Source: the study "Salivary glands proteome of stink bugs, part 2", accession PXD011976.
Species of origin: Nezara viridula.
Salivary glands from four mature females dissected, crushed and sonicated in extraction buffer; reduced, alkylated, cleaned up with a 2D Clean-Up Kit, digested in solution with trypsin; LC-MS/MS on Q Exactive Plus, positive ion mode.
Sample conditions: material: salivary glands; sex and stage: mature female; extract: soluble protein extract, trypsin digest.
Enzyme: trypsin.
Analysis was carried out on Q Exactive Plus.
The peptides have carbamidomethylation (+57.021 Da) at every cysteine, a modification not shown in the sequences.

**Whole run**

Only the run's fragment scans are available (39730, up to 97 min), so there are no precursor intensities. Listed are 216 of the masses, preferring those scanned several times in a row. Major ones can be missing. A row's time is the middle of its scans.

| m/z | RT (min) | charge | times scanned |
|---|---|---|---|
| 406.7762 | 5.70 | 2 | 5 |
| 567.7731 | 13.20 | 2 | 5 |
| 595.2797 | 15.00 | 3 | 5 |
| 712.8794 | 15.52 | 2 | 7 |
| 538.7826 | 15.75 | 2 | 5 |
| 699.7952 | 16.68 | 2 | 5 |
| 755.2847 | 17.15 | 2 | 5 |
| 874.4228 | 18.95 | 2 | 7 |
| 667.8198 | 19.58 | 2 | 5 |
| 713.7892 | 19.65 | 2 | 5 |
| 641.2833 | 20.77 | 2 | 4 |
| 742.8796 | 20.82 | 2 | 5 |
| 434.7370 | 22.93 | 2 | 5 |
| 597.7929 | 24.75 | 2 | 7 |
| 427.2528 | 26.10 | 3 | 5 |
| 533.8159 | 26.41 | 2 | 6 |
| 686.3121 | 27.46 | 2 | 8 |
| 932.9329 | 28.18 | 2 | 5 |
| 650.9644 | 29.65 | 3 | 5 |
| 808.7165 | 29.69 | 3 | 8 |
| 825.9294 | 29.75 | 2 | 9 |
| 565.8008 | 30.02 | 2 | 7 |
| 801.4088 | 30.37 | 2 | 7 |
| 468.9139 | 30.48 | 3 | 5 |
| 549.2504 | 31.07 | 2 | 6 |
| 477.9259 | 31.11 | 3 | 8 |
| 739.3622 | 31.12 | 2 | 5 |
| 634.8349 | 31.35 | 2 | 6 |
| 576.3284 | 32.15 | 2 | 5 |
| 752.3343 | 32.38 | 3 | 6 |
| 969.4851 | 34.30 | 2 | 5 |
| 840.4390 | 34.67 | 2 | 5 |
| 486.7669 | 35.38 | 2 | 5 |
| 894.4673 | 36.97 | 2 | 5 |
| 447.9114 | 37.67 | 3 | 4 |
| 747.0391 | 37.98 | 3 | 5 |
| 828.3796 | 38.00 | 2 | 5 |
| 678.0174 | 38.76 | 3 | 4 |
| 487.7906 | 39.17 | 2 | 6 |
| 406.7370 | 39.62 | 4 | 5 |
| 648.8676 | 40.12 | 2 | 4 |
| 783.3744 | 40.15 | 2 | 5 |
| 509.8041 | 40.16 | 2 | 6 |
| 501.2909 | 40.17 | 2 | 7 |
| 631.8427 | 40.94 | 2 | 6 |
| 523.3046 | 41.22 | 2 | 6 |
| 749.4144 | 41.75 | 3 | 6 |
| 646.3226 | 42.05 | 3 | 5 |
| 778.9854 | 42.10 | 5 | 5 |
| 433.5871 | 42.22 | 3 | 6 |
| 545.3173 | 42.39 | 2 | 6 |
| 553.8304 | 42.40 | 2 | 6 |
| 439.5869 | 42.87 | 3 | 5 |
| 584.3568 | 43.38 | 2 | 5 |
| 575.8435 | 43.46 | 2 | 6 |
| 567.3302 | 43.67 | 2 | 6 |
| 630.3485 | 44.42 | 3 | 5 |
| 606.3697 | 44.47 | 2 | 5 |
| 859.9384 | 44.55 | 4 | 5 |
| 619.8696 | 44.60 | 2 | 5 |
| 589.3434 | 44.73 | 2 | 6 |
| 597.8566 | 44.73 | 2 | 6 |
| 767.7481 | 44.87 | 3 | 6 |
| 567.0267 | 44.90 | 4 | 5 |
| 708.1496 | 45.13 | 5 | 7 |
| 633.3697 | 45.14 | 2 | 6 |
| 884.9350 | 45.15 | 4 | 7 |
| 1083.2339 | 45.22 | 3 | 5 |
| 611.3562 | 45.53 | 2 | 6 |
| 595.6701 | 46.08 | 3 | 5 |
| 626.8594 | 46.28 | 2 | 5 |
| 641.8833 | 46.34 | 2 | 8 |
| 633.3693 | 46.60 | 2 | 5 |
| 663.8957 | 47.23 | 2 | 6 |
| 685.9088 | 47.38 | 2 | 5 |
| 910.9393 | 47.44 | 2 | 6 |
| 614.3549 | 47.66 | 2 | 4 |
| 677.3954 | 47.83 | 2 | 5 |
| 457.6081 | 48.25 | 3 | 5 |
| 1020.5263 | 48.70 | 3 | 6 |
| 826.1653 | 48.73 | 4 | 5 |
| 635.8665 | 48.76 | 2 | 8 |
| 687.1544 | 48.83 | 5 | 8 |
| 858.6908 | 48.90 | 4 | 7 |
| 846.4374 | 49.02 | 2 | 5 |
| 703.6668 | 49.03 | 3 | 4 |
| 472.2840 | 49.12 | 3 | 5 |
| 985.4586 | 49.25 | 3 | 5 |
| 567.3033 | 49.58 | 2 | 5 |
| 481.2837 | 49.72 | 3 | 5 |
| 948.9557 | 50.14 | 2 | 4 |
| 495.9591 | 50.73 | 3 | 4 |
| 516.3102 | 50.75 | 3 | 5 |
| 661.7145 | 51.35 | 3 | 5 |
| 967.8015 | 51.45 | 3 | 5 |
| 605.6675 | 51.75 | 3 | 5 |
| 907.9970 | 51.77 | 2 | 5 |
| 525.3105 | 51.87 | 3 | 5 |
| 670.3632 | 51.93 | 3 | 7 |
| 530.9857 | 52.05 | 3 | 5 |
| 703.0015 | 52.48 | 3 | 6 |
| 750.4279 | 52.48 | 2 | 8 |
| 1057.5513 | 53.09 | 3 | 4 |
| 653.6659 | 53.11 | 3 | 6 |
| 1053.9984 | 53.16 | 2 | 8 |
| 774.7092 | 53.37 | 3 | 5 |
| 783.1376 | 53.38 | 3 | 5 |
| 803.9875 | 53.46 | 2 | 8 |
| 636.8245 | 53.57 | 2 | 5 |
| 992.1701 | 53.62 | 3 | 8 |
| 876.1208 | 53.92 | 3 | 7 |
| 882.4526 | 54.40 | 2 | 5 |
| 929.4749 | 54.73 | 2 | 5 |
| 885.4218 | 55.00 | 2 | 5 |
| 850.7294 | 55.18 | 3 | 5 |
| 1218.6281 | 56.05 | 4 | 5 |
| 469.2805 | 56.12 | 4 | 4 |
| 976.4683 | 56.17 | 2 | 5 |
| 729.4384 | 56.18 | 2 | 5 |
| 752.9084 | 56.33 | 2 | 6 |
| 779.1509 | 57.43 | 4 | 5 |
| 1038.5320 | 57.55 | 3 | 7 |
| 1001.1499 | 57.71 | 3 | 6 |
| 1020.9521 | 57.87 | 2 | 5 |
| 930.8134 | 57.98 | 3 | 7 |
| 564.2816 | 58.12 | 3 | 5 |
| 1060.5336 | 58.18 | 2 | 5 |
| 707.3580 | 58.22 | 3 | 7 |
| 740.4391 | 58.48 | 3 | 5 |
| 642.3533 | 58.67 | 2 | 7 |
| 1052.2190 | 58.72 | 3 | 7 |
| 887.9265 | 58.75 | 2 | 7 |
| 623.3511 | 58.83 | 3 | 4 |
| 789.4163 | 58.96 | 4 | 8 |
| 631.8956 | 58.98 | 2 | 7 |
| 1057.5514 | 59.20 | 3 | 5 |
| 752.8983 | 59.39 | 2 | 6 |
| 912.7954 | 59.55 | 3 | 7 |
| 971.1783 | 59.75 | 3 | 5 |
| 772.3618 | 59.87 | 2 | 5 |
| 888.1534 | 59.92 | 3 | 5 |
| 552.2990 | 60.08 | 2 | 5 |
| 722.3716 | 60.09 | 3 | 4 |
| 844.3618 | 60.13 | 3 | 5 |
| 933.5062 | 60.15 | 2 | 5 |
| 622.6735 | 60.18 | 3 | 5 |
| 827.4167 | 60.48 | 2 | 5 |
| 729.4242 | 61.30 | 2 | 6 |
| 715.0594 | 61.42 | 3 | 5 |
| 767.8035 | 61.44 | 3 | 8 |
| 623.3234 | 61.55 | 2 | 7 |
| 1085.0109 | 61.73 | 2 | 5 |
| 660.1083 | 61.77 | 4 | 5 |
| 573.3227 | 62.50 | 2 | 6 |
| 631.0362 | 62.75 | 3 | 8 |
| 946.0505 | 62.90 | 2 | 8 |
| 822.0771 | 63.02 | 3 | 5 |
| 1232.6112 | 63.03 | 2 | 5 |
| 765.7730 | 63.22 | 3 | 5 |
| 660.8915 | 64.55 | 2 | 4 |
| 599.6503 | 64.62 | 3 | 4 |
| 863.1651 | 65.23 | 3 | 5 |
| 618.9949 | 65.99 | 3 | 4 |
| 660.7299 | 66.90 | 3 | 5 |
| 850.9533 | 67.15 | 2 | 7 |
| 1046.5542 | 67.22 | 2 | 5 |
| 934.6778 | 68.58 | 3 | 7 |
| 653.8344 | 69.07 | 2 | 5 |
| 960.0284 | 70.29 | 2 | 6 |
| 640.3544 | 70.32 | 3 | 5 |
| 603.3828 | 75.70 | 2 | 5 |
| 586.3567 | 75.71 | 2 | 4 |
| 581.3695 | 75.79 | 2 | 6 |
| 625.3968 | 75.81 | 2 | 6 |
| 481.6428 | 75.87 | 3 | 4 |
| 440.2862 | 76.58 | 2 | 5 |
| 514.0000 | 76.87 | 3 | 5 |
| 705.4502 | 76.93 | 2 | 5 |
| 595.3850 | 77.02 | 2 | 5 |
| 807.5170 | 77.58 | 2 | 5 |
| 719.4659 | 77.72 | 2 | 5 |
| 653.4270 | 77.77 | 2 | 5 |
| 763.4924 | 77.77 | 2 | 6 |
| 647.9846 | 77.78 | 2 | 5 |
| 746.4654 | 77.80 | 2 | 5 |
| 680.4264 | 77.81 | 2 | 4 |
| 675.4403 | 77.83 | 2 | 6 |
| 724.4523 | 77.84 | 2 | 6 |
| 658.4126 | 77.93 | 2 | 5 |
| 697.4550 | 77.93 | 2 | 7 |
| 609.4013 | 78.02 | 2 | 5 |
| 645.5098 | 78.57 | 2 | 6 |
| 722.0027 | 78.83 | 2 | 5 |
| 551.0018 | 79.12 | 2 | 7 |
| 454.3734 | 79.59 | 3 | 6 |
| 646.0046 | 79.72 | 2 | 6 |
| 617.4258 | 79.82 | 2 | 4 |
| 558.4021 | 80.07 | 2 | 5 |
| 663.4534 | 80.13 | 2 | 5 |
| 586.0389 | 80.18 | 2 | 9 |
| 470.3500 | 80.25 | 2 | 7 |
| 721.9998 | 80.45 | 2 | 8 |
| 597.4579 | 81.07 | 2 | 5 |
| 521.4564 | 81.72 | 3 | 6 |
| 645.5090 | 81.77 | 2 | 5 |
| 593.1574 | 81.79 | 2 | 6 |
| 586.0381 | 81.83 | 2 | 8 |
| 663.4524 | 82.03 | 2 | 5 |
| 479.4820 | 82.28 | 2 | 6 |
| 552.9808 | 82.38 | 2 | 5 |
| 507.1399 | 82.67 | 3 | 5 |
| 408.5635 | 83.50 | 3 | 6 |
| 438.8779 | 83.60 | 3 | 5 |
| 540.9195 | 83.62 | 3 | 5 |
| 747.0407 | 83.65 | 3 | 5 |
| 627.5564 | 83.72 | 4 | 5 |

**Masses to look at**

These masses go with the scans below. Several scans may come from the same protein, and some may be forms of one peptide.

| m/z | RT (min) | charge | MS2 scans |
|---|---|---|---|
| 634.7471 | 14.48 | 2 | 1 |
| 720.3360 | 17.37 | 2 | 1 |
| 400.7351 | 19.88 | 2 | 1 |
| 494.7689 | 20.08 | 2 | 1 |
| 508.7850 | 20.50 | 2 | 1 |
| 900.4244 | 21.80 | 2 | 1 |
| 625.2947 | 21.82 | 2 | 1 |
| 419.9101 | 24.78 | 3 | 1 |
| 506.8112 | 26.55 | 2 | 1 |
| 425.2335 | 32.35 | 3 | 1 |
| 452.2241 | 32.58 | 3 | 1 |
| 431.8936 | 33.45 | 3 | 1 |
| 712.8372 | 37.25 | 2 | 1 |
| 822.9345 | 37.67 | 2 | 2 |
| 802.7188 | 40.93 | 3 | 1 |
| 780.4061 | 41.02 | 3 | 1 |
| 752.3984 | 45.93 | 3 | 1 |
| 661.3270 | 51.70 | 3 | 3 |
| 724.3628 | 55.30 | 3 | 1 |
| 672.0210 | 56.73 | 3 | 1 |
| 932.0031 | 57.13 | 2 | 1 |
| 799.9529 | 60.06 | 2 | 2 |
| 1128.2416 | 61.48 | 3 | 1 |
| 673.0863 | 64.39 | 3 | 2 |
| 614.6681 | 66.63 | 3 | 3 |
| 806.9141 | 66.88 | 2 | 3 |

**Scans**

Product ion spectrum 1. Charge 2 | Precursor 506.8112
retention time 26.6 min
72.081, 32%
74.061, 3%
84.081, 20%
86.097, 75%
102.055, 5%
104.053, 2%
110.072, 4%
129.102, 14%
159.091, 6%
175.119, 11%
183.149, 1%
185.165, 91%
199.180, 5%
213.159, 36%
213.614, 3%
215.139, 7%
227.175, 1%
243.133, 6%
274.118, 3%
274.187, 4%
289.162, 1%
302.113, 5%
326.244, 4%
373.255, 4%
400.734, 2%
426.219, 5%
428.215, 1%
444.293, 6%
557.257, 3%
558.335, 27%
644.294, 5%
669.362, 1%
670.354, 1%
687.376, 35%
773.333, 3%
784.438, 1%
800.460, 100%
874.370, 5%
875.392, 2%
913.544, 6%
Peptide call: VILENAVVR
Chance of being right: 0.99
Source protein: Coatomer subunit gamma (NEZAVI_LOCUS12748, A0A9P0HLX3)
What each peak is: imm. V at 72.081, imm. L/I at 86.097, imm. E at 102.055, y1 at 175.119, a2 at 185.165, int(IL-28) at 199.180, b2 at 213.159, int(LE-28) at 215.139, int(IL) at 227.175, int(LE) at 243.133, y2 at 274.187, b3 at 326.244, y3 at 373.255, y7^2 at 400.734, int(LENA) at 428.215, y4 at 444.293, y5 at 558.335, y6-18 at 669.362, y6-17 at 670.354, y6 at 687.376, y7 at 800.460, y8 at 913.544
Likely co-fragmented peptide: KVDWLTESMHNR [z=3] - y2 at 289.162, y3 at 426.219, y4 at 557.257, y5 at 644.294, y6 at 773.333

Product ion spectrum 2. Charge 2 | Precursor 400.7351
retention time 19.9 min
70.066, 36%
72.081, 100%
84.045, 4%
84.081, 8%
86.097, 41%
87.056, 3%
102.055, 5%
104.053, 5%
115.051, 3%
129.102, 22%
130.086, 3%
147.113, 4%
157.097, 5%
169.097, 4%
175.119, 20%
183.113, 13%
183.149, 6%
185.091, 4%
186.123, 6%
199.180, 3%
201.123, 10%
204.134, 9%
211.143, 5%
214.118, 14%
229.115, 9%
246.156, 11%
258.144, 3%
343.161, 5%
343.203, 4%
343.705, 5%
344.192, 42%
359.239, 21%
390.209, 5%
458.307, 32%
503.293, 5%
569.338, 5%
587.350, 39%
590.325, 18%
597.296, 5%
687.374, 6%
Peptide call: GGVEVLAR
Chance of being right: 0.99
Source protein: Coatomer subunit gamma (NEZAVI_LOCUS12748, A0A9P0HLX3)
What each peak is: imm. V at 72.081, imm. E-18 at 84.045, imm. L/I at 86.097, a2 at 87.056, imm. E at 102.055, b2 at 115.051, int(GV-28) at 129.102, int(GV) at 157.097, y1 at 175.119, a3 at 186.123, b3 at 214.118, y2 at 246.156, b4 at 343.161, y3 at 359.239, y4 at 458.307, y5-18 at 569.338, y5 at 587.350

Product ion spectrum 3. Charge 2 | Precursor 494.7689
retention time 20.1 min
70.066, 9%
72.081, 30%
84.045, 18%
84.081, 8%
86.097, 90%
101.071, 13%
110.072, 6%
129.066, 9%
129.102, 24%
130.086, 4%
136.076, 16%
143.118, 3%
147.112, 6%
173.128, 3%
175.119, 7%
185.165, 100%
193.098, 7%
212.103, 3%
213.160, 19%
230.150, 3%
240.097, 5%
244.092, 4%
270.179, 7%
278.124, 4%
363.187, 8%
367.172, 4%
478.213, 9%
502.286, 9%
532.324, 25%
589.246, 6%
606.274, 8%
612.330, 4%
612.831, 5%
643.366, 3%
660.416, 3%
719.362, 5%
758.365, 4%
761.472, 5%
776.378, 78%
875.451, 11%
Peptide call: LVGLQDTDK
Chance of being right: 0.99
Source protein: Thioredoxin domain-containing protein (NEZAVI_LOCUS8668, A0A9P0HC06)
What each peak is: imm. V at 72.081, imm. Q-17 at 84.045, imm. K-17 at 84.081, imm. L/I at 86.097, imm. Q at 101.071, y1-18 at 129.102, y1-17 at 130.086, y1 at 147.112, a2 at 185.165, b2 at 213.160, int(QD) at 244.092, b3 at 270.179, y3 at 363.187, y4 at 478.213, y5-17 at 589.246, y5 at 606.274, y6 at 719.362, y7-18 at 758.365, y7 at 776.378, y8 at 875.451

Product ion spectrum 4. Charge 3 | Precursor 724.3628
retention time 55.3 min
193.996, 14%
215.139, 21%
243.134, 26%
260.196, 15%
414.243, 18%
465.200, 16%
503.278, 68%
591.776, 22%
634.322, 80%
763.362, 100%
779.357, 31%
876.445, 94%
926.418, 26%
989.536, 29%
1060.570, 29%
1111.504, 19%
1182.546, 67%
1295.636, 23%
Peptide call: KLGDDSYFGQALLEMGEGLK
Chance of being right: 0.99
Source protein: Endophilin-A (NEZAVI_LOCUS13948, A0A9P0HQE4)
What each peak is: int(LE-28) at 215.139, int(LE) at 243.134, y2 at 260.196, b4 at 414.243, y5 at 503.278, b11^2 at 591.776, y6 at 634.322, y7 at 763.362, b7 at 779.357, y8 at 876.445, b8 at 926.418, y9 at 989.536, y10 at 1060.570, b10 at 1111.504, b11 at 1182.546, b12 at 1295.636

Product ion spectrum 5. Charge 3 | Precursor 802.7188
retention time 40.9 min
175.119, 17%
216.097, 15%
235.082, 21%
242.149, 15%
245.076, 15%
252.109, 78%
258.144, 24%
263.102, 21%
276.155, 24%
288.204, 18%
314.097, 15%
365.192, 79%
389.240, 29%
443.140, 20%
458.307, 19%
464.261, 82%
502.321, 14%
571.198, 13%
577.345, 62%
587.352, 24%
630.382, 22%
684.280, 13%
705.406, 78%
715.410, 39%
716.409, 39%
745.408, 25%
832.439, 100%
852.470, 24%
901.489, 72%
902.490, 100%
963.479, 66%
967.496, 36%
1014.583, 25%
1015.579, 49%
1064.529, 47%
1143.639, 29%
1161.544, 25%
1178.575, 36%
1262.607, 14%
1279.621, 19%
Peptide call: NHIVLQFDCTNTMSDQLLEK
Chance of being right: 0.99
Source protein: Coatomer subunit gamma (NEZAVI_LOCUS12748, A0A9P0HLX3)
What each peak is: int(TN) at 216.097, b2-17 at 235.082, int(LQ) at 242.149, b2 at 252.109, y2-18 at 258.144, int(FD) at 263.102, y2 at 276.155, b3 at 365.192, y3 at 389.240, b4 at 464.261, y4 at 502.321, b5 at 577.345, y5 at 630.382, b6 at 705.406, y6 at 745.408, y7 at 832.439, b7 at 852.470, y8 at 963.479, b8 at 967.496, y9 at 1064.529, y10-17 at 1161.544, y10 at 1178.575, y11 at 1279.621
Likely co-fragmented peptide: ESDEQLWQEGILR [z=2] - y1 at 175.119, y2 at 288.204, y4 at 458.307, y5 at 587.352, y6 at 715.410, y7 at 901.489

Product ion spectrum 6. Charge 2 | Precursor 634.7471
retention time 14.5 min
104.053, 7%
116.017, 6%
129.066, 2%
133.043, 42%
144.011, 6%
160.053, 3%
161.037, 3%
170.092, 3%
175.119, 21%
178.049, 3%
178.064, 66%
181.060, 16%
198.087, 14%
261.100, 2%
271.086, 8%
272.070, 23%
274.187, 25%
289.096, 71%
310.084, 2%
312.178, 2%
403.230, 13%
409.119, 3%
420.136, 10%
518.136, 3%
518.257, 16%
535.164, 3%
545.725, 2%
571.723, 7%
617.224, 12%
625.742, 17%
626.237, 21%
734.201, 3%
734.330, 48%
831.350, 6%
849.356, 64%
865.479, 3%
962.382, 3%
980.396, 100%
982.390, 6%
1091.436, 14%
Peptide call: CQMDTDDEVR
Chance of being right: 0.99
Source protein: Coatomer subunit gamma (NEZAVI_LOCUS12748, A0A9P0HLX3)
What each peak is: imm. M at 104.053, a1 at 133.043, y1 at 175.119, a2 at 261.100, b2-18 at 271.086, b2-17 at 272.070, y2 at 274.187, b2 at 289.096, y3 at 403.230, b3 at 420.136, b4-17 at 518.136, y4 at 518.257, b4 at 535.164, y9-18^2 at 545.725, precursor-18^2 at 625.742, precursor-17^2 at 626.237, y6 at 734.330, y7-18 at 831.350, y7 at 849.356, y8-18 at 962.382, y8 at 980.396, y9-17 at 1091.436

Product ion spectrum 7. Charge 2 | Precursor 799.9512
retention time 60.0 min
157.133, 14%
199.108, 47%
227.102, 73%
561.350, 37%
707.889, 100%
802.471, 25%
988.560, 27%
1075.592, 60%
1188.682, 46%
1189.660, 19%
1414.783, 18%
Peptide call: AIPELSWIQGPLFK
Chance of being right: 0.90
Source protein: Coatomer subunit gamma (NEZAVI_LOCUS12748, A0A9P0HLX3)
What each peak is: a2 at 157.133, int(PE-28) at 199.108, int(PE) at 227.102, y5 at 561.350, y12^2 at 707.889, y7 at 802.471, y8 at 988.560, y9 at 1075.592, y10 at 1188.682, y12 at 1414.783

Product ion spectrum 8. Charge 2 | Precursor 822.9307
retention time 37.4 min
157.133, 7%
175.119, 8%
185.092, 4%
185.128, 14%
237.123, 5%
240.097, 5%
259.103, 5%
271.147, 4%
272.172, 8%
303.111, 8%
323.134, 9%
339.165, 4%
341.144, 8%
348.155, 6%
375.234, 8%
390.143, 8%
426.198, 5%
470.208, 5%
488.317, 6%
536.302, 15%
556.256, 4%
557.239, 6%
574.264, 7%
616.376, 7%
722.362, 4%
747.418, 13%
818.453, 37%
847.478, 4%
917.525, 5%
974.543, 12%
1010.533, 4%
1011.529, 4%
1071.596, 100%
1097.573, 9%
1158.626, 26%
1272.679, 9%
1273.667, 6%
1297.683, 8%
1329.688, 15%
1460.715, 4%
Peptide call: LAMGNSPGVAMQLTVR
Chance of being right: 0.99
Source protein: Coatomer subunit gamma (NEZAVI_LOCUS12748, A0A9P0HLX3)
What each peak is: a2 at 157.133, y1 at 175.119, int(SP) at 185.092, b2 at 185.128, int(GNS) at 259.103, int(MGN) at 303.111, y3 at 375.234, int(MGNS) at 390.143, b5-17 at 470.208, y4 at 488.317, y10^2 at 536.302, b6-18 at 556.256, b6-17 at 557.239, b6 at 574.264, y5 at 616.376, y14-17^2 at 722.362, y6 at 747.418, y7 at 818.453, y8 at 917.525, y9 at 974.543, y10 at 1071.596, y11 at 1158.626, y12 at 1272.679, y13 at 1329.688

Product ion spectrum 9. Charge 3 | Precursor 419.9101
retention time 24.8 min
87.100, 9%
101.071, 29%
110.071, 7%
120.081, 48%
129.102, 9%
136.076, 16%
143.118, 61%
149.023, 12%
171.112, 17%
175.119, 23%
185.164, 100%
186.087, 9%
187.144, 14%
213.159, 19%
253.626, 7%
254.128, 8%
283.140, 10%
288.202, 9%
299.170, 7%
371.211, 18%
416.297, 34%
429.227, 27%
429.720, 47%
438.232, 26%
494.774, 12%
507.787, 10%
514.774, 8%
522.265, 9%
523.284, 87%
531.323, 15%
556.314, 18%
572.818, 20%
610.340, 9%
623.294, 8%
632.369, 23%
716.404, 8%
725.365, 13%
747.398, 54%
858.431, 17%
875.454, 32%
Relative to scan 3, the neutral mass is about 269.19 Da heavier. The peaks in common include that scan's b2. Shifted by that mass: that scan's y1 to 416.297 (y3 here), y3 to 632.369 (y5 here), y4 to 747.398 (y6 here), y5 to 875.454 (y7 here).
Peptide call: LVGLQDTDKLR
Chance of being right: 0.99
Source protein: Thioredoxin domain-containing protein (NEZAVI_LOCUS8668, A0A9P0HC06)
What each peak is: imm. Q at 101.071, int(GL-28) at 143.118, int(GL) at 171.112, y1 at 175.119, a2 at 185.164, b2 at 213.159, y2 at 288.202, int(GLQ) at 299.170, y3 at 416.297, y7-18^2 at 429.227, y7-17^2 at 429.720, y7^2 at 438.232, y8^2 at 494.774, y9-17^2 at 514.774, y9^2 at 523.284, y4 at 531.323, y10^2 at 572.818, y5 at 632.369, y6 at 747.398, y7-17 at 858.431, y7 at 875.454

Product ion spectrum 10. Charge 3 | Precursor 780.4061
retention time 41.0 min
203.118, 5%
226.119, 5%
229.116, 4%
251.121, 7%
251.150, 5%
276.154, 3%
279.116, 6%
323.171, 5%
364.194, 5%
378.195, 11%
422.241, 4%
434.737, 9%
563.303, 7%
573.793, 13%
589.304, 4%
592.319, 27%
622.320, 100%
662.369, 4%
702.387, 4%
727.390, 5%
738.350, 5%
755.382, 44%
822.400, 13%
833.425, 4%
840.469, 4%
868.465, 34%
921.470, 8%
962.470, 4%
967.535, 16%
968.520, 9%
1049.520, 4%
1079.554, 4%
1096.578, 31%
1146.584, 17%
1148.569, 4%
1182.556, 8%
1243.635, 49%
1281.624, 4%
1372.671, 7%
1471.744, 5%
Peptide call: HLINNYIVEPPQVCVSSLEK
Chance of being right: 0.99
Source protein: Coatomer subunit gamma (NEZAVI_LOCUS12748, A0A9P0HLX3)
What each peak is: int(PQ) at 226.119, int(VE) at 229.116, b2 at 251.150, y2 at 276.154, int(PPQ) at 323.171, b6^2 at 378.195, int(PPQV) at 422.241, b7^2 at 434.737, y5 at 563.303, y10^2 at 573.793, b5 at 592.319, y11^2 at 622.320, y6 at 662.369, a6 at 727.390, b6-17 at 738.350, b6 at 755.382, y7 at 822.400, a7 at 840.469, b7 at 868.465, y8 at 921.470, b8 at 967.535, y9 at 1049.520, b9-17 at 1079.554, b9 at 1096.578, y10 at 1146.584, y11 at 1243.635, y12 at 1372.671, y13 at 1471.744

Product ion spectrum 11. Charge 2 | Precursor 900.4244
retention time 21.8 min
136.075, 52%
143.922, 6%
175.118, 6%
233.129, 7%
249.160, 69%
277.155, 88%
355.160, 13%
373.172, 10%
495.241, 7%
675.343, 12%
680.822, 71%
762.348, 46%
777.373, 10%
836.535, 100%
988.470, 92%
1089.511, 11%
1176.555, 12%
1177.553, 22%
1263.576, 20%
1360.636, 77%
Peptide call: LYYPSSTPNTQNDATK
Chance of being right: 0.90
Source protein: 1-alkyl-2-acetylglycerophosphocholine esterase (NEZAVI_LOCUS9231, A0A9P0HDC5)
What each peak is: imm. Y at 136.075, a2 at 249.160, b2 at 277.155, int(PSST) at 373.172, y13^2 at 680.822, y14^2 at 762.348, y7 at 777.373, y9 at 988.470, y10 at 1089.511, y11 at 1176.555, y12 at 1263.576, y13 at 1360.636

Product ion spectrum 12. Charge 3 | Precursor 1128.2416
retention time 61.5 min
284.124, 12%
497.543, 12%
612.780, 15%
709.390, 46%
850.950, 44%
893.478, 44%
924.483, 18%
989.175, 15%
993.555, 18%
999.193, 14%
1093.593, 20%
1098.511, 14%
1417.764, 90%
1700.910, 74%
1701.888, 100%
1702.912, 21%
Peptide call: LACSETSPTYIALQFPDAPNLTVTNFAATLR
Chance of being right: 0.60
Source protein: Coatomer subunit gamma (NEZAVI_LOCUS12748, A0A9P0HLX3), if the peptide is right
What each peak is: int(PDA) at 284.124, y13^2 at 709.390, y16^2 at 850.950, y8 at 893.478, y17^2 at 924.483, y10 at 1093.593, y13 at 1417.764

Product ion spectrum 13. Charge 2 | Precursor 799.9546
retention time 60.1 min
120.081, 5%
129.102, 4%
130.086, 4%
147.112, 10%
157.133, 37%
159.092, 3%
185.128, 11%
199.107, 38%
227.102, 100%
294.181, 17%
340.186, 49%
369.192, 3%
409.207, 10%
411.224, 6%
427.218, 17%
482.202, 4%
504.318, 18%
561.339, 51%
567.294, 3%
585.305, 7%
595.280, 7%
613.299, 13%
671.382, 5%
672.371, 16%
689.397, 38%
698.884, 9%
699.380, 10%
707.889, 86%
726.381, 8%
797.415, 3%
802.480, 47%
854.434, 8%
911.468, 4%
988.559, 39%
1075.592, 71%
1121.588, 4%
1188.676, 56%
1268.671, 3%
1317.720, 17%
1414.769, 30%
The same precursor as scan 7 and at about the same time. Recurring here: that scan's y5, y7, y8, y9, y10, y12 and y12^2.
Peptide call: AIPELSWIQGPLFK
Chance of being right: 0.99
Source protein: Coatomer subunit gamma (NEZAVI_LOCUS12748, A0A9P0HLX3)
What each peak is: imm. F at 120.081, y1-18 at 129.102, y1-17 at 130.086, y1 at 147.112, a2 at 157.133, imm. W at 159.092, b2 at 185.128, int(PE-28) at 199.107, int(PE) at 227.102, y2 at 294.181, int(IPE) at 340.186, b4 at 411.224, int(PELS) at 427.218, y4 at 504.318, y5 at 561.339, int(PELSW) at 613.299, y6-17 at 672.371, y6 at 689.397, y12-18^2 at 698.884, y12-17^2 at 699.380, y12^2 at 707.889, int(PELSWI) at 726.381, b7 at 797.415, y7 at 802.480, y8 at 988.559, y9 at 1075.592, y10 at 1188.676, y11 at 1317.720, y12 at 1414.769

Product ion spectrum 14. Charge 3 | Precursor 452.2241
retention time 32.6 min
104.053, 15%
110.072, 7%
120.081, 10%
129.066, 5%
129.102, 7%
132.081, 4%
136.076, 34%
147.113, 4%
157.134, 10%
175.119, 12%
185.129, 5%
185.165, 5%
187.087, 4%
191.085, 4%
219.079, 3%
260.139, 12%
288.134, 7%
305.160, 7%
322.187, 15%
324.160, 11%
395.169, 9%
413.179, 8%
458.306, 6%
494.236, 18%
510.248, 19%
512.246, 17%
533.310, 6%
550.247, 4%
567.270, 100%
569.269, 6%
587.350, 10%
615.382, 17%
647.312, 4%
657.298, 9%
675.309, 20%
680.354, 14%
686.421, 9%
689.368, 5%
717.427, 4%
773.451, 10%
Peptide call: SSHTVYLGGMFR
Chance of being right: 0.99
Source protein: Coatomer subunit gamma (NEZAVI_LOCUS12748, A0A9P0HLX3)
What each peak is: imm. M at 104.053, imm. H at 110.072, imm. F at 120.081, imm. Y at 136.076, y1 at 175.119, y2-17 at 305.160, y2 at 322.187, b4-18 at 395.169, b4 at 413.179, b5-18 at 494.236, y4 at 510.248, b5 at 512.246, y5-17 at 550.247, y5 at 567.270, a6 at 647.312, b6-18 at 657.298, b6 at 675.309, y6 at 680.354

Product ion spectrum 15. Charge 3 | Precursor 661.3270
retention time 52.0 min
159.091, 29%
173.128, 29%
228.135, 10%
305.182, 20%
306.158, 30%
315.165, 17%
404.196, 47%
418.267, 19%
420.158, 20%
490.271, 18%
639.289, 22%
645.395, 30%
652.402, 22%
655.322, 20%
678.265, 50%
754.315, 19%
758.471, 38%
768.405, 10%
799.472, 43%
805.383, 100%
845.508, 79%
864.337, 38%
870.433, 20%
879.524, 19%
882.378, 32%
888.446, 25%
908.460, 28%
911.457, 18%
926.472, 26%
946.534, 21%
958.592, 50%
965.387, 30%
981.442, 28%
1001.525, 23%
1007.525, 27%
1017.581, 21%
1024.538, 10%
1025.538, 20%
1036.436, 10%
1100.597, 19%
Peptide call: KPVIVDFFATWCNPCK
Chance of being right: 0.90
Source protein: Thioredoxin domain-containing protein (NEZAVI_LOCUS8668, A0A9P0HC06)
What each peak is: imm. W at 159.091, y3 at 404.196, b6 at 652.402, precursor-18^3 at 655.322, y5 at 678.265, b7 at 799.472, y6 at 864.337, b8 at 946.534, y7 at 965.387, b9 at 1017.581, y8 at 1036.436, b10-18 at 1100.597
Likely co-fragmented peptide: RLEDLSSSIVQDFADMR [z=3] - y2 at 306.158, y5 at 639.289, y6 at 754.315, y7 at 882.378, b8 at 888.446, y8 at 981.442, b9 at 1001.525

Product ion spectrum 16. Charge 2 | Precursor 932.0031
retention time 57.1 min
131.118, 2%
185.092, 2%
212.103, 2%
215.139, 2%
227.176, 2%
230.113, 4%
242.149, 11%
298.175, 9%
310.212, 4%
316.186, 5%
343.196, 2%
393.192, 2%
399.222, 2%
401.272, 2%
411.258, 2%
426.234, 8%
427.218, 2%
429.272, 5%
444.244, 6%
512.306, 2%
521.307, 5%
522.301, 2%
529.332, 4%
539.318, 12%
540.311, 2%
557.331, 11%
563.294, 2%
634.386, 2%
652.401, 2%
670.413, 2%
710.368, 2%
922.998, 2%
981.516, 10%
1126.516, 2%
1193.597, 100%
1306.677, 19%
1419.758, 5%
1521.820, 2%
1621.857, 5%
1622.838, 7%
Peptide call: IQTTLIPDSAIFGIMSR
Chance of being right: 0.99
Source protein: Translation initiation factor eIF2B subunit beta (NEZAVI_LOCUS10093, A0A9P0HG34)
What each peak is: int(QT-18) at 212.103, int(TL) at 215.139, int(LI) at 227.176, int(QT) at 230.113, b2 at 242.149, int(TTL-18) at 298.175, int(TTL) at 316.186, b3 at 343.196, y3 at 393.192, b4-18 at 426.234, b4-17 at 427.218, int(TTLI) at 429.272, b4 at 444.244, a5 at 529.332, b5-18 at 539.318, b5 at 557.331, y5 at 563.294, b6-18 at 652.401, b6 at 670.413, y6 at 710.368, precursor-18^2 at 922.998, y9 at 981.516, y11 at 1193.597, y12 at 1306.677, y13 at 1419.758, y15 at 1621.857

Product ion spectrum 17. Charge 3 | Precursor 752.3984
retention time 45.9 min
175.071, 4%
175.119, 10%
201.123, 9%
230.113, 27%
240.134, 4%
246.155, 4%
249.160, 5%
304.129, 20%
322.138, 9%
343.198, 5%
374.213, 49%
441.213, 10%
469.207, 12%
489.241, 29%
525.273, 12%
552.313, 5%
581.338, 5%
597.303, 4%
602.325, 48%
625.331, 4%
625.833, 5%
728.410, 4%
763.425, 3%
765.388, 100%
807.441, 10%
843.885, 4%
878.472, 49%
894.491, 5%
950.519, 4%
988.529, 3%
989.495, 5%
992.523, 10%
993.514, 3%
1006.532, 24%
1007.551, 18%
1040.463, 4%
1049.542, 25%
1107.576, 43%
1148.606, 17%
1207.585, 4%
Peptide call: SSFFKPIGQGVTQLYLDGAAR
Chance of being right: 0.99
Source protein: DmX-like protein 2 (NEZAVI_LOCUS7376, A0A9P0H937)
What each peak is: b2 at 175.071, y1 at 175.119, int(VT) at 201.123, int(TQ) at 230.113, y2 at 246.155, b3-18 at 304.129, b3 at 322.138, int(TQL) at 343.198, y4 at 374.213, a4 at 441.213, b4 at 469.207, y5 at 489.241, b10^2 at 525.273, int(PIGQGV) at 552.313, b5 at 597.303, y6 at 602.325, b12^2 at 625.331, b12^2+i at 625.833, y7 at 765.388, b7 at 807.441, y8 at 878.472, y9-18 at 988.529, y9-17 at 989.495, b9 at 992.523, y9 at 1006.532, b10 at 1049.542, y10 at 1107.576, b11 at 1148.606

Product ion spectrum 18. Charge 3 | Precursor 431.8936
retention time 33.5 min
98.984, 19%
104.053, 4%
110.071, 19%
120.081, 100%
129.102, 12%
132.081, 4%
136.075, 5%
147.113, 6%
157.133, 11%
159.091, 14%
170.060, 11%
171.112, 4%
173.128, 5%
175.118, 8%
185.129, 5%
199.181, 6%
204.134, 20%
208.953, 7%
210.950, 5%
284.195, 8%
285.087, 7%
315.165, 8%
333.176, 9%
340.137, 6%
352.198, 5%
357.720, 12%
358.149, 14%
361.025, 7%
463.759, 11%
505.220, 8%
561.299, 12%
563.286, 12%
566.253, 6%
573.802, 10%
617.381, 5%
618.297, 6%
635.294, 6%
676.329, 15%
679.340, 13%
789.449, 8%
Peptide call: FGYHIIMVEGK
Chance of being right: 0.99
Source protein: Peptidyl-prolyl cis-trans isomerase (NEZAVI_LOCUS11384, A0A9P0HI85)
What each peak is: imm. M at 104.053, imm. H at 110.071, imm. F at 120.081, y1-18 at 129.102, imm. Y at 136.075, y1 at 147.113, y2 at 204.134, y3-18 at 315.165, y3 at 333.176, int(GYH) at 358.149, y8^2 at 463.759, b4 at 505.220, y5 at 563.286, y10^2 at 573.802, b5 at 618.297, y7 at 789.449

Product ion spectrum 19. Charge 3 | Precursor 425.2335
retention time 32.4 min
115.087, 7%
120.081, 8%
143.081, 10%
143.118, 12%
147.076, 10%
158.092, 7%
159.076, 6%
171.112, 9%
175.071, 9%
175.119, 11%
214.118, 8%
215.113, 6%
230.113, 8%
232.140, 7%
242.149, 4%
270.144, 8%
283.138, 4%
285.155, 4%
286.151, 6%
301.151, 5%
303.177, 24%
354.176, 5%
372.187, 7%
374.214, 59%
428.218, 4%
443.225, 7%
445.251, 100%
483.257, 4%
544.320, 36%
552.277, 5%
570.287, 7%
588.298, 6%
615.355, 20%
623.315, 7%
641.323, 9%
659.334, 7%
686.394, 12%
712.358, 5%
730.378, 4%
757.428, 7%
Peptide call: SSISAAAAAVAAAGR
Chance of being right: 0.90
What each peak is: int(AA-28) at 115.087, int(AA) at 143.081, int(AV-28) at 143.118, a2 at 147.076, y1-17 at 158.092, int(SA) at 159.076, int(AV) at 171.112, b2 at 175.071, y1 at 175.119, int(AAA) at 214.118, y2-17 at 215.113, int(SAA) at 230.113, y2 at 232.140, int(AAV) at 242.149, b3-18 at 270.144, int(AAAA) at 285.155, y3-17 at 286.151, int(SAAA) at 301.151, y3 at 303.177, y4 at 374.214, y5 at 445.251, y6 at 544.320, b7-18 at 570.287, b7 at 588.298, y7 at 615.355, b8-18 at 641.323, b8 at 659.334, y8 at 686.394, b9-18 at 712.358, b9 at 730.378, y9 at 757.428

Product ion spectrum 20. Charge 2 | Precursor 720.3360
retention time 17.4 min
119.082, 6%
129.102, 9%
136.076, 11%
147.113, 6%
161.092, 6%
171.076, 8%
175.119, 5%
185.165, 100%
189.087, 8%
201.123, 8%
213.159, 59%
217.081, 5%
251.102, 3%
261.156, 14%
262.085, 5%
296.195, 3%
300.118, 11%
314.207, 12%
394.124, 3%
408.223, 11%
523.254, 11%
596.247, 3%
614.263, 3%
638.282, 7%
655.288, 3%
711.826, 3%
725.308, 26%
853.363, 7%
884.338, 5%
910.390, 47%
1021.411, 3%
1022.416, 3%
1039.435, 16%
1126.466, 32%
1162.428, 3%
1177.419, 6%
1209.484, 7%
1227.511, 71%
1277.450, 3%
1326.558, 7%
Peptide call: IVTSEGQSDDFNK
Chance of being right: 0.99
Source protein: Translation initiation factor eIF2B subunit beta (NEZAVI_LOCUS10093, A0A9P0HG34)
What each peak is: y1-18 at 129.102, y1 at 147.113, int(TS-28) at 161.092, int(TS-18) at 171.076, a2 at 185.165, int(TS) at 189.087, int(VT) at 201.123, b2 at 213.159, int(SE) at 217.081, y2 at 261.156, b3-18 at 296.195, b3 at 314.207, y3 at 408.223, y4 at 523.254, y11^2 at 614.263, y5 at 638.282, precursor-17^2 at 711.826, y6 at 725.308, y7 at 853.363, y8 at 910.390, y9-18 at 1021.411, y9-18+i at 1022.416, y9 at 1039.435, y10 at 1126.466, y11 at 1227.511

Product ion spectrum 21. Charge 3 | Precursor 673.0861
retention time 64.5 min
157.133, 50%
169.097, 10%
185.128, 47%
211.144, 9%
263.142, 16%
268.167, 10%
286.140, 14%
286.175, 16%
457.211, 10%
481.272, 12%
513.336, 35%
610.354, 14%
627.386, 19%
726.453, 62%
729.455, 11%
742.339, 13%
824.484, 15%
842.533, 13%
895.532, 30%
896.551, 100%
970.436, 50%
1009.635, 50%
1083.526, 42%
Peptide call: AITPLISQAILGIVNPAVVK
Chance of being right: 0.90
Source protein: Enhancer of mRNA-decapping protein 4 (NEZAVI_LOCUS504, A0A9P0DY98)
What each peak is: a2 at 157.133, int(PA) at 169.097, b2 at 185.128, int(PL) at 211.144, b3-18 at 268.167, b3 at 286.175, y5 at 513.336, y6-17 at 610.354, y6 at 627.386, y7 at 726.453, b8 at 824.484, b9 at 895.532, y9 at 896.551, y10 at 1009.635

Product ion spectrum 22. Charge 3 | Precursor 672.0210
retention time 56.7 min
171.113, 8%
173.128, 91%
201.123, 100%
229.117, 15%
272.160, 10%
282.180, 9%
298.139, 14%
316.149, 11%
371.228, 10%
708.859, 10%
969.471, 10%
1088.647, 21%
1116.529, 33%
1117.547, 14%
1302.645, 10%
Peptide call: DLSIAVLSVFAEEHINEK
Chance of being right: 0.90
Source protein: tRNA (guanine(26)-N(2))-dimethyltransferase (NEZAVI_LOCUS413, A0A9P0GWS0)
What each peak is: int(AV) at 171.113, a2 at 201.123, b2 at 229.117, int(SIA) at 272.160, b3-18 at 298.139, b3 at 316.149, int(SIAV) at 371.228, y8 at 969.471, y9 at 1116.529

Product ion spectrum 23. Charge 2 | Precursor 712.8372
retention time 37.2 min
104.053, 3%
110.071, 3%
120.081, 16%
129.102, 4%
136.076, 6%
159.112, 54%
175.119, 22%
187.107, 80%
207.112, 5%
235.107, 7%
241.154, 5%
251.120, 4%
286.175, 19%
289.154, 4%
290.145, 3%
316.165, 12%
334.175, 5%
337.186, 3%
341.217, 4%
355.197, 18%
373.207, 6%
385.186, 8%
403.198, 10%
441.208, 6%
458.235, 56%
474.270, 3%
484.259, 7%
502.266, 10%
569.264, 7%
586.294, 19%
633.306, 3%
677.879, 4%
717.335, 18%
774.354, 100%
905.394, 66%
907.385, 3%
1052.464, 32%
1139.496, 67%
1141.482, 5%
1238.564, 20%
Peptide call: SVVSFMGMQPADR
Chance of being right: 0.99
Source protein: Coatomer subunit gamma (NEZAVI_LOCUS12748, A0A9P0HLX3)
What each peak is: imm. M at 104.053, imm. F at 120.081, a2 at 159.112, y1 at 175.119, b2 at 187.107, int(SF-28) at 207.112, int(SF) at 235.107, b3 at 286.175, y2 at 290.145, int(VSF-18) at 316.165, int(VSF) at 334.175, b4-18 at 355.197, b4 at 373.207, y4-17 at 441.208, y4 at 458.235, b5-18 at 502.266, y5-17 at 569.264, y5 at 586.294, b6-18 at 633.306, y6 at 717.335, y7 at 774.354, y8 at 905.394, y9 at 1052.464, y10 at 1139.496, y11 at 1238.564

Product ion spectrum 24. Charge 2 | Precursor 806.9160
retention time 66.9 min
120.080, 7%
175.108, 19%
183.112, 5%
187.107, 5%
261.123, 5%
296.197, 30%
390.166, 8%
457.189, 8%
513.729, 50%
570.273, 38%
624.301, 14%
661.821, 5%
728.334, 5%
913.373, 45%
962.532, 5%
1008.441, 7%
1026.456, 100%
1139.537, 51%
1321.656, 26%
Peptide call: SPNPDICELIISVVG
Chance of being right: 0.90
Source protein: Coatomer subunit gamma (NEZAVI_LOCUS12748, A0A9P0HLX3)
What each peak is: y2 at 175.108, int(SV) at 187.107, b6 at 624.301, b8 at 913.373, b9-18 at 1008.441, b9 at 1026.456, b10 at 1139.537, b12-18 at 1321.656

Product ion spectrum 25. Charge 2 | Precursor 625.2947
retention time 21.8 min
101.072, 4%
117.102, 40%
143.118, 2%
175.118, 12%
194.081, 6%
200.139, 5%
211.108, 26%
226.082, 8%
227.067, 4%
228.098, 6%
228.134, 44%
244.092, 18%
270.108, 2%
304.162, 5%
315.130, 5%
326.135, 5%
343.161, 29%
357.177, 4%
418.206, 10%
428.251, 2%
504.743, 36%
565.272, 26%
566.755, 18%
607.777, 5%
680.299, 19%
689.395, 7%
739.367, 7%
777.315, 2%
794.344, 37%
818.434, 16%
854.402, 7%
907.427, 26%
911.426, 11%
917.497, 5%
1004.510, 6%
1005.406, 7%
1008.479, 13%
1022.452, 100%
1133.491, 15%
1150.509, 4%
Peptide call: VQDLNDFNER
Chance of being right: 0.99
Source protein: Thioredoxin domain-containing protein (NEZAVI_LOCUS8668, A0A9P0HC06)
What each peak is: imm. Q at 101.072, y1 at 175.118, a2 at 200.139, b2-17 at 211.108, b2 at 228.134, int(QD) at 244.092, y2 at 304.162, b3-17 at 326.135, b3 at 343.161, int(QDL) at 357.177, y3 at 418.206, y4 at 565.272, y9-18^2 at 566.755, y5 at 680.299, y6-17 at 777.315, y6 at 794.344, y7 at 907.427, y8 at 1022.452, y9-17 at 1133.491, y9 at 1150.509

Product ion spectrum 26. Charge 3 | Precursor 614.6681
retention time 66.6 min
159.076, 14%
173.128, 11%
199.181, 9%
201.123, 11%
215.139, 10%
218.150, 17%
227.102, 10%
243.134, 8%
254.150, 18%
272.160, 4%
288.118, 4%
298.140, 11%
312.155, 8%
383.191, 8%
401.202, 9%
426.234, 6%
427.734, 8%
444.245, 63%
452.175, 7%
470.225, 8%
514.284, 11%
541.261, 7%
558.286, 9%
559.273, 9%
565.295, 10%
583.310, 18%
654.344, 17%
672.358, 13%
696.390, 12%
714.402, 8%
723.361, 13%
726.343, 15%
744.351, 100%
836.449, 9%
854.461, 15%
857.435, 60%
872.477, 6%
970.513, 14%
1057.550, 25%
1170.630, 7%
Peptide call: ASIADTLISLIEGNPEAK
Chance of being right: 0.99
Source protein: Coatomer subunit gamma (NEZAVI_LOCUS12748, A0A9P0HLX3)
What each peak is: b2 at 159.076, y2-17 at 201.123, int(TL) at 215.139, y2 at 218.150, int(PE) at 227.102, int(IE) at 243.134, b3-18 at 254.150, b3 at 272.160, int(ADT) at 288.118, int(PEA) at 298.140, int(IADT) at 401.202, y4-18 at 426.234, y4 at 444.245, b6-18 at 541.261, y5 at 558.286, b6 at 559.273, b7-18 at 654.344, b7 at 672.358, y7-18 at 726.343, y7 at 744.351, b9-18 at 854.461, y8 at 857.435, b9 at 872.477, y9 at 970.513, y10 at 1057.550, y11 at 1170.630

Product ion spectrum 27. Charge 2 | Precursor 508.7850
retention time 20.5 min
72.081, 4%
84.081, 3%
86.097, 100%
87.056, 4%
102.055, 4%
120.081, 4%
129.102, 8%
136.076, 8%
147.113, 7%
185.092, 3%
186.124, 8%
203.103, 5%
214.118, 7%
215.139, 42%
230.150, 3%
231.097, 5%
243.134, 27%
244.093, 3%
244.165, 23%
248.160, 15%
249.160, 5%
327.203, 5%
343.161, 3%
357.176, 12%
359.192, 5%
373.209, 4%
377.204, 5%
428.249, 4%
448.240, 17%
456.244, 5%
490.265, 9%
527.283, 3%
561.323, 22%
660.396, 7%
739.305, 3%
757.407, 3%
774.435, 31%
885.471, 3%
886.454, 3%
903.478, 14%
Peptide call: IENVIAETK
Chance of being right: 0.99
Source protein: Thioredoxin domain-containing protein (NEZAVI_LOCUS8668, A0A9P0HC06)
What each peak is: imm. V at 72.081, imm. K-17 at 84.081, imm. L/I at 86.097, imm. N at 87.056, imm. E at 102.055, y1-18 at 129.102, y1 at 147.113, int(NV-28) at 186.124, int(ET-28) at 203.103, int(NV) at 214.118, a2 at 215.139, y2-18 at 230.150, int(ET) at 231.097, b2 at 243.134, int(EN) at 244.093, y2 at 248.160, int(NVI) at 327.203, int(ENV) at 343.161, b3 at 357.176, y3-18 at 359.192, y3 at 377.204, a4 at 428.249, y4 at 448.240, b4 at 456.244, y5 at 561.323, y6 at 660.396, y7-17 at 757.407, y7 at 774.435, y8-18 at 885.471, y8-17 at 886.454, y8 at 903.478

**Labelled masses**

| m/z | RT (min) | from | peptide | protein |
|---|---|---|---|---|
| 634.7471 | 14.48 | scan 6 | CQMDTDDEVR | Coatomer subunit gamma (A0A9P0HLX3) |
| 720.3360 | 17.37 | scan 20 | IVTSEGQSDDFNK | Translation initiation factor eIF2B subunit beta (A0A9P0HG34) |
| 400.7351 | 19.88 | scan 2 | GGVEVLAR | Coatomer subunit gamma (A0A9P0HLX3) |
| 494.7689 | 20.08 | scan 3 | LVGLQDTDK | Thioredoxin domain-containing protein (A0A9P0HC06) |
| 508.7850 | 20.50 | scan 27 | IENVIAETK | Thioredoxin domain-containing protein (A0A9P0HC06) |
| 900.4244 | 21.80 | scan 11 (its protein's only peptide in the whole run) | LYYPSSTPNTQNDATK | 1-alkyl-2-acetylglycerophosphocholine esterase (A0A9P0HDC5) (rests on one peptide) |
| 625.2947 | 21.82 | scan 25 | VQDLNDFNER | Thioredoxin domain-containing protein (A0A9P0HC06) |
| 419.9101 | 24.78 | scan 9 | LVGLQDTDKLR | Thioredoxin domain-containing protein (A0A9P0HC06) |
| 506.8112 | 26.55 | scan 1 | VILENAVVR | Coatomer subunit gamma (A0A9P0HLX3) |
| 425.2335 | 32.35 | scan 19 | SSISAAAAAVAAAGR | - |
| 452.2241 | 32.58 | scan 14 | SSHTVYLGGMFR | Coatomer subunit gamma (A0A9P0HLX3) |
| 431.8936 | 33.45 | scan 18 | FGYHIIMVEGK | Peptidyl-prolyl cis-trans isomerase (A0A9P0HI85) |
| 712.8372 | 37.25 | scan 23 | SVVSFMGMQPADR | Coatomer subunit gamma (A0A9P0HLX3) |
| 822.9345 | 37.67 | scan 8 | LAMGNSPGVAMQLTVR | Coatomer subunit gamma (A0A9P0HLX3) |
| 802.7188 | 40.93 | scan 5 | NHIVLQFDCTNTMSDQLLEK | Coatomer subunit gamma (A0A9P0HLX3) |
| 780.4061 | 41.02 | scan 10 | HLINNYIVEPPQVCVSSLEK | Coatomer subunit gamma (A0A9P0HLX3) |
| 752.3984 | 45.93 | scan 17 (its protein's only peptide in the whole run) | SSFFKPIGQGVTQLYLDGAAR | DmX-like protein 2 (A0A9P0H937) (rests on one peptide) |
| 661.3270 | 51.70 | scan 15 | KPVIVDFFATWCNPCK | Thioredoxin domain-containing protein (A0A9P0HC06) |
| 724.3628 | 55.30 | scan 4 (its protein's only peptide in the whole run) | KLGDDSYFGQALLEMGEGLK | Endophilin-A (A0A9P0HQE4) (rests on one peptide) |
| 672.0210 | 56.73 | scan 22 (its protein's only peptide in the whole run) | DLSIAVLSVFAEEHINEK | tRNA (guanine(26)-N(2))-dimethyltransferase (A0A9P0GWS0) (rests on one peptide) |
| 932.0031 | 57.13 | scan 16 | IQTTLIPDSAIFGIMSR | Translation initiation factor eIF2B subunit beta (A0A9P0HG34) |
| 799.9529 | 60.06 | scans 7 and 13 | AIPELSWIQGPLFK | Coatomer subunit gamma (A0A9P0HLX3) |
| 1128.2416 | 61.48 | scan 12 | LACSETSPTYIALQFPDAPNLTVTNFAATLR (uncertain) | Coatomer subunit gamma (A0A9P0HLX3), if the peptide is right |
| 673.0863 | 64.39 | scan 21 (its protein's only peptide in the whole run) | AITPLISQAILGIVNPAVVK | Enhancer of mRNA-decapping protein 4 (A0A9P0DY98) (rests on one peptide) |
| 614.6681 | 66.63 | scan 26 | ASIADTLISLIEGNPEAK | Coatomer subunit gamma (A0A9P0HLX3) |
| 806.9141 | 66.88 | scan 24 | SPNPDICELIISVVG | Coatomer subunit gamma (A0A9P0HLX3) |

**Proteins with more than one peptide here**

- Scans 1, 2, 5, 6, 7, 8, 10, 13, 14, 23, 24 and 26: 11 peptides of Coatomer subunit gamma (NEZAVI_LOCUS12748, A0A9P0HLX3). These scans cover residues 415-432, 480-488, 516-525, 541-560, 621-634, 659-678, 805-817, 826-845 and 848-878 of its 878 residues. Scan 12 may belong here too.
- Scans 3, 9, 15, 25 and 27: 5 peptides of Thioredoxin domain-containing protein (NEZAVI_LOCUS8668, A0A9P0HC06). These scans cover residues 30-39, 45-60, 66-74 and 114-124 of its 134 residues.
- Scans 16 and 20: 2 peptides of Translation initiation factor eIF2B subunit beta (NEZAVI_LOCUS10093, A0A9P0HG34). These scans cover residues 107-119 and 207-223 of its 348 residues.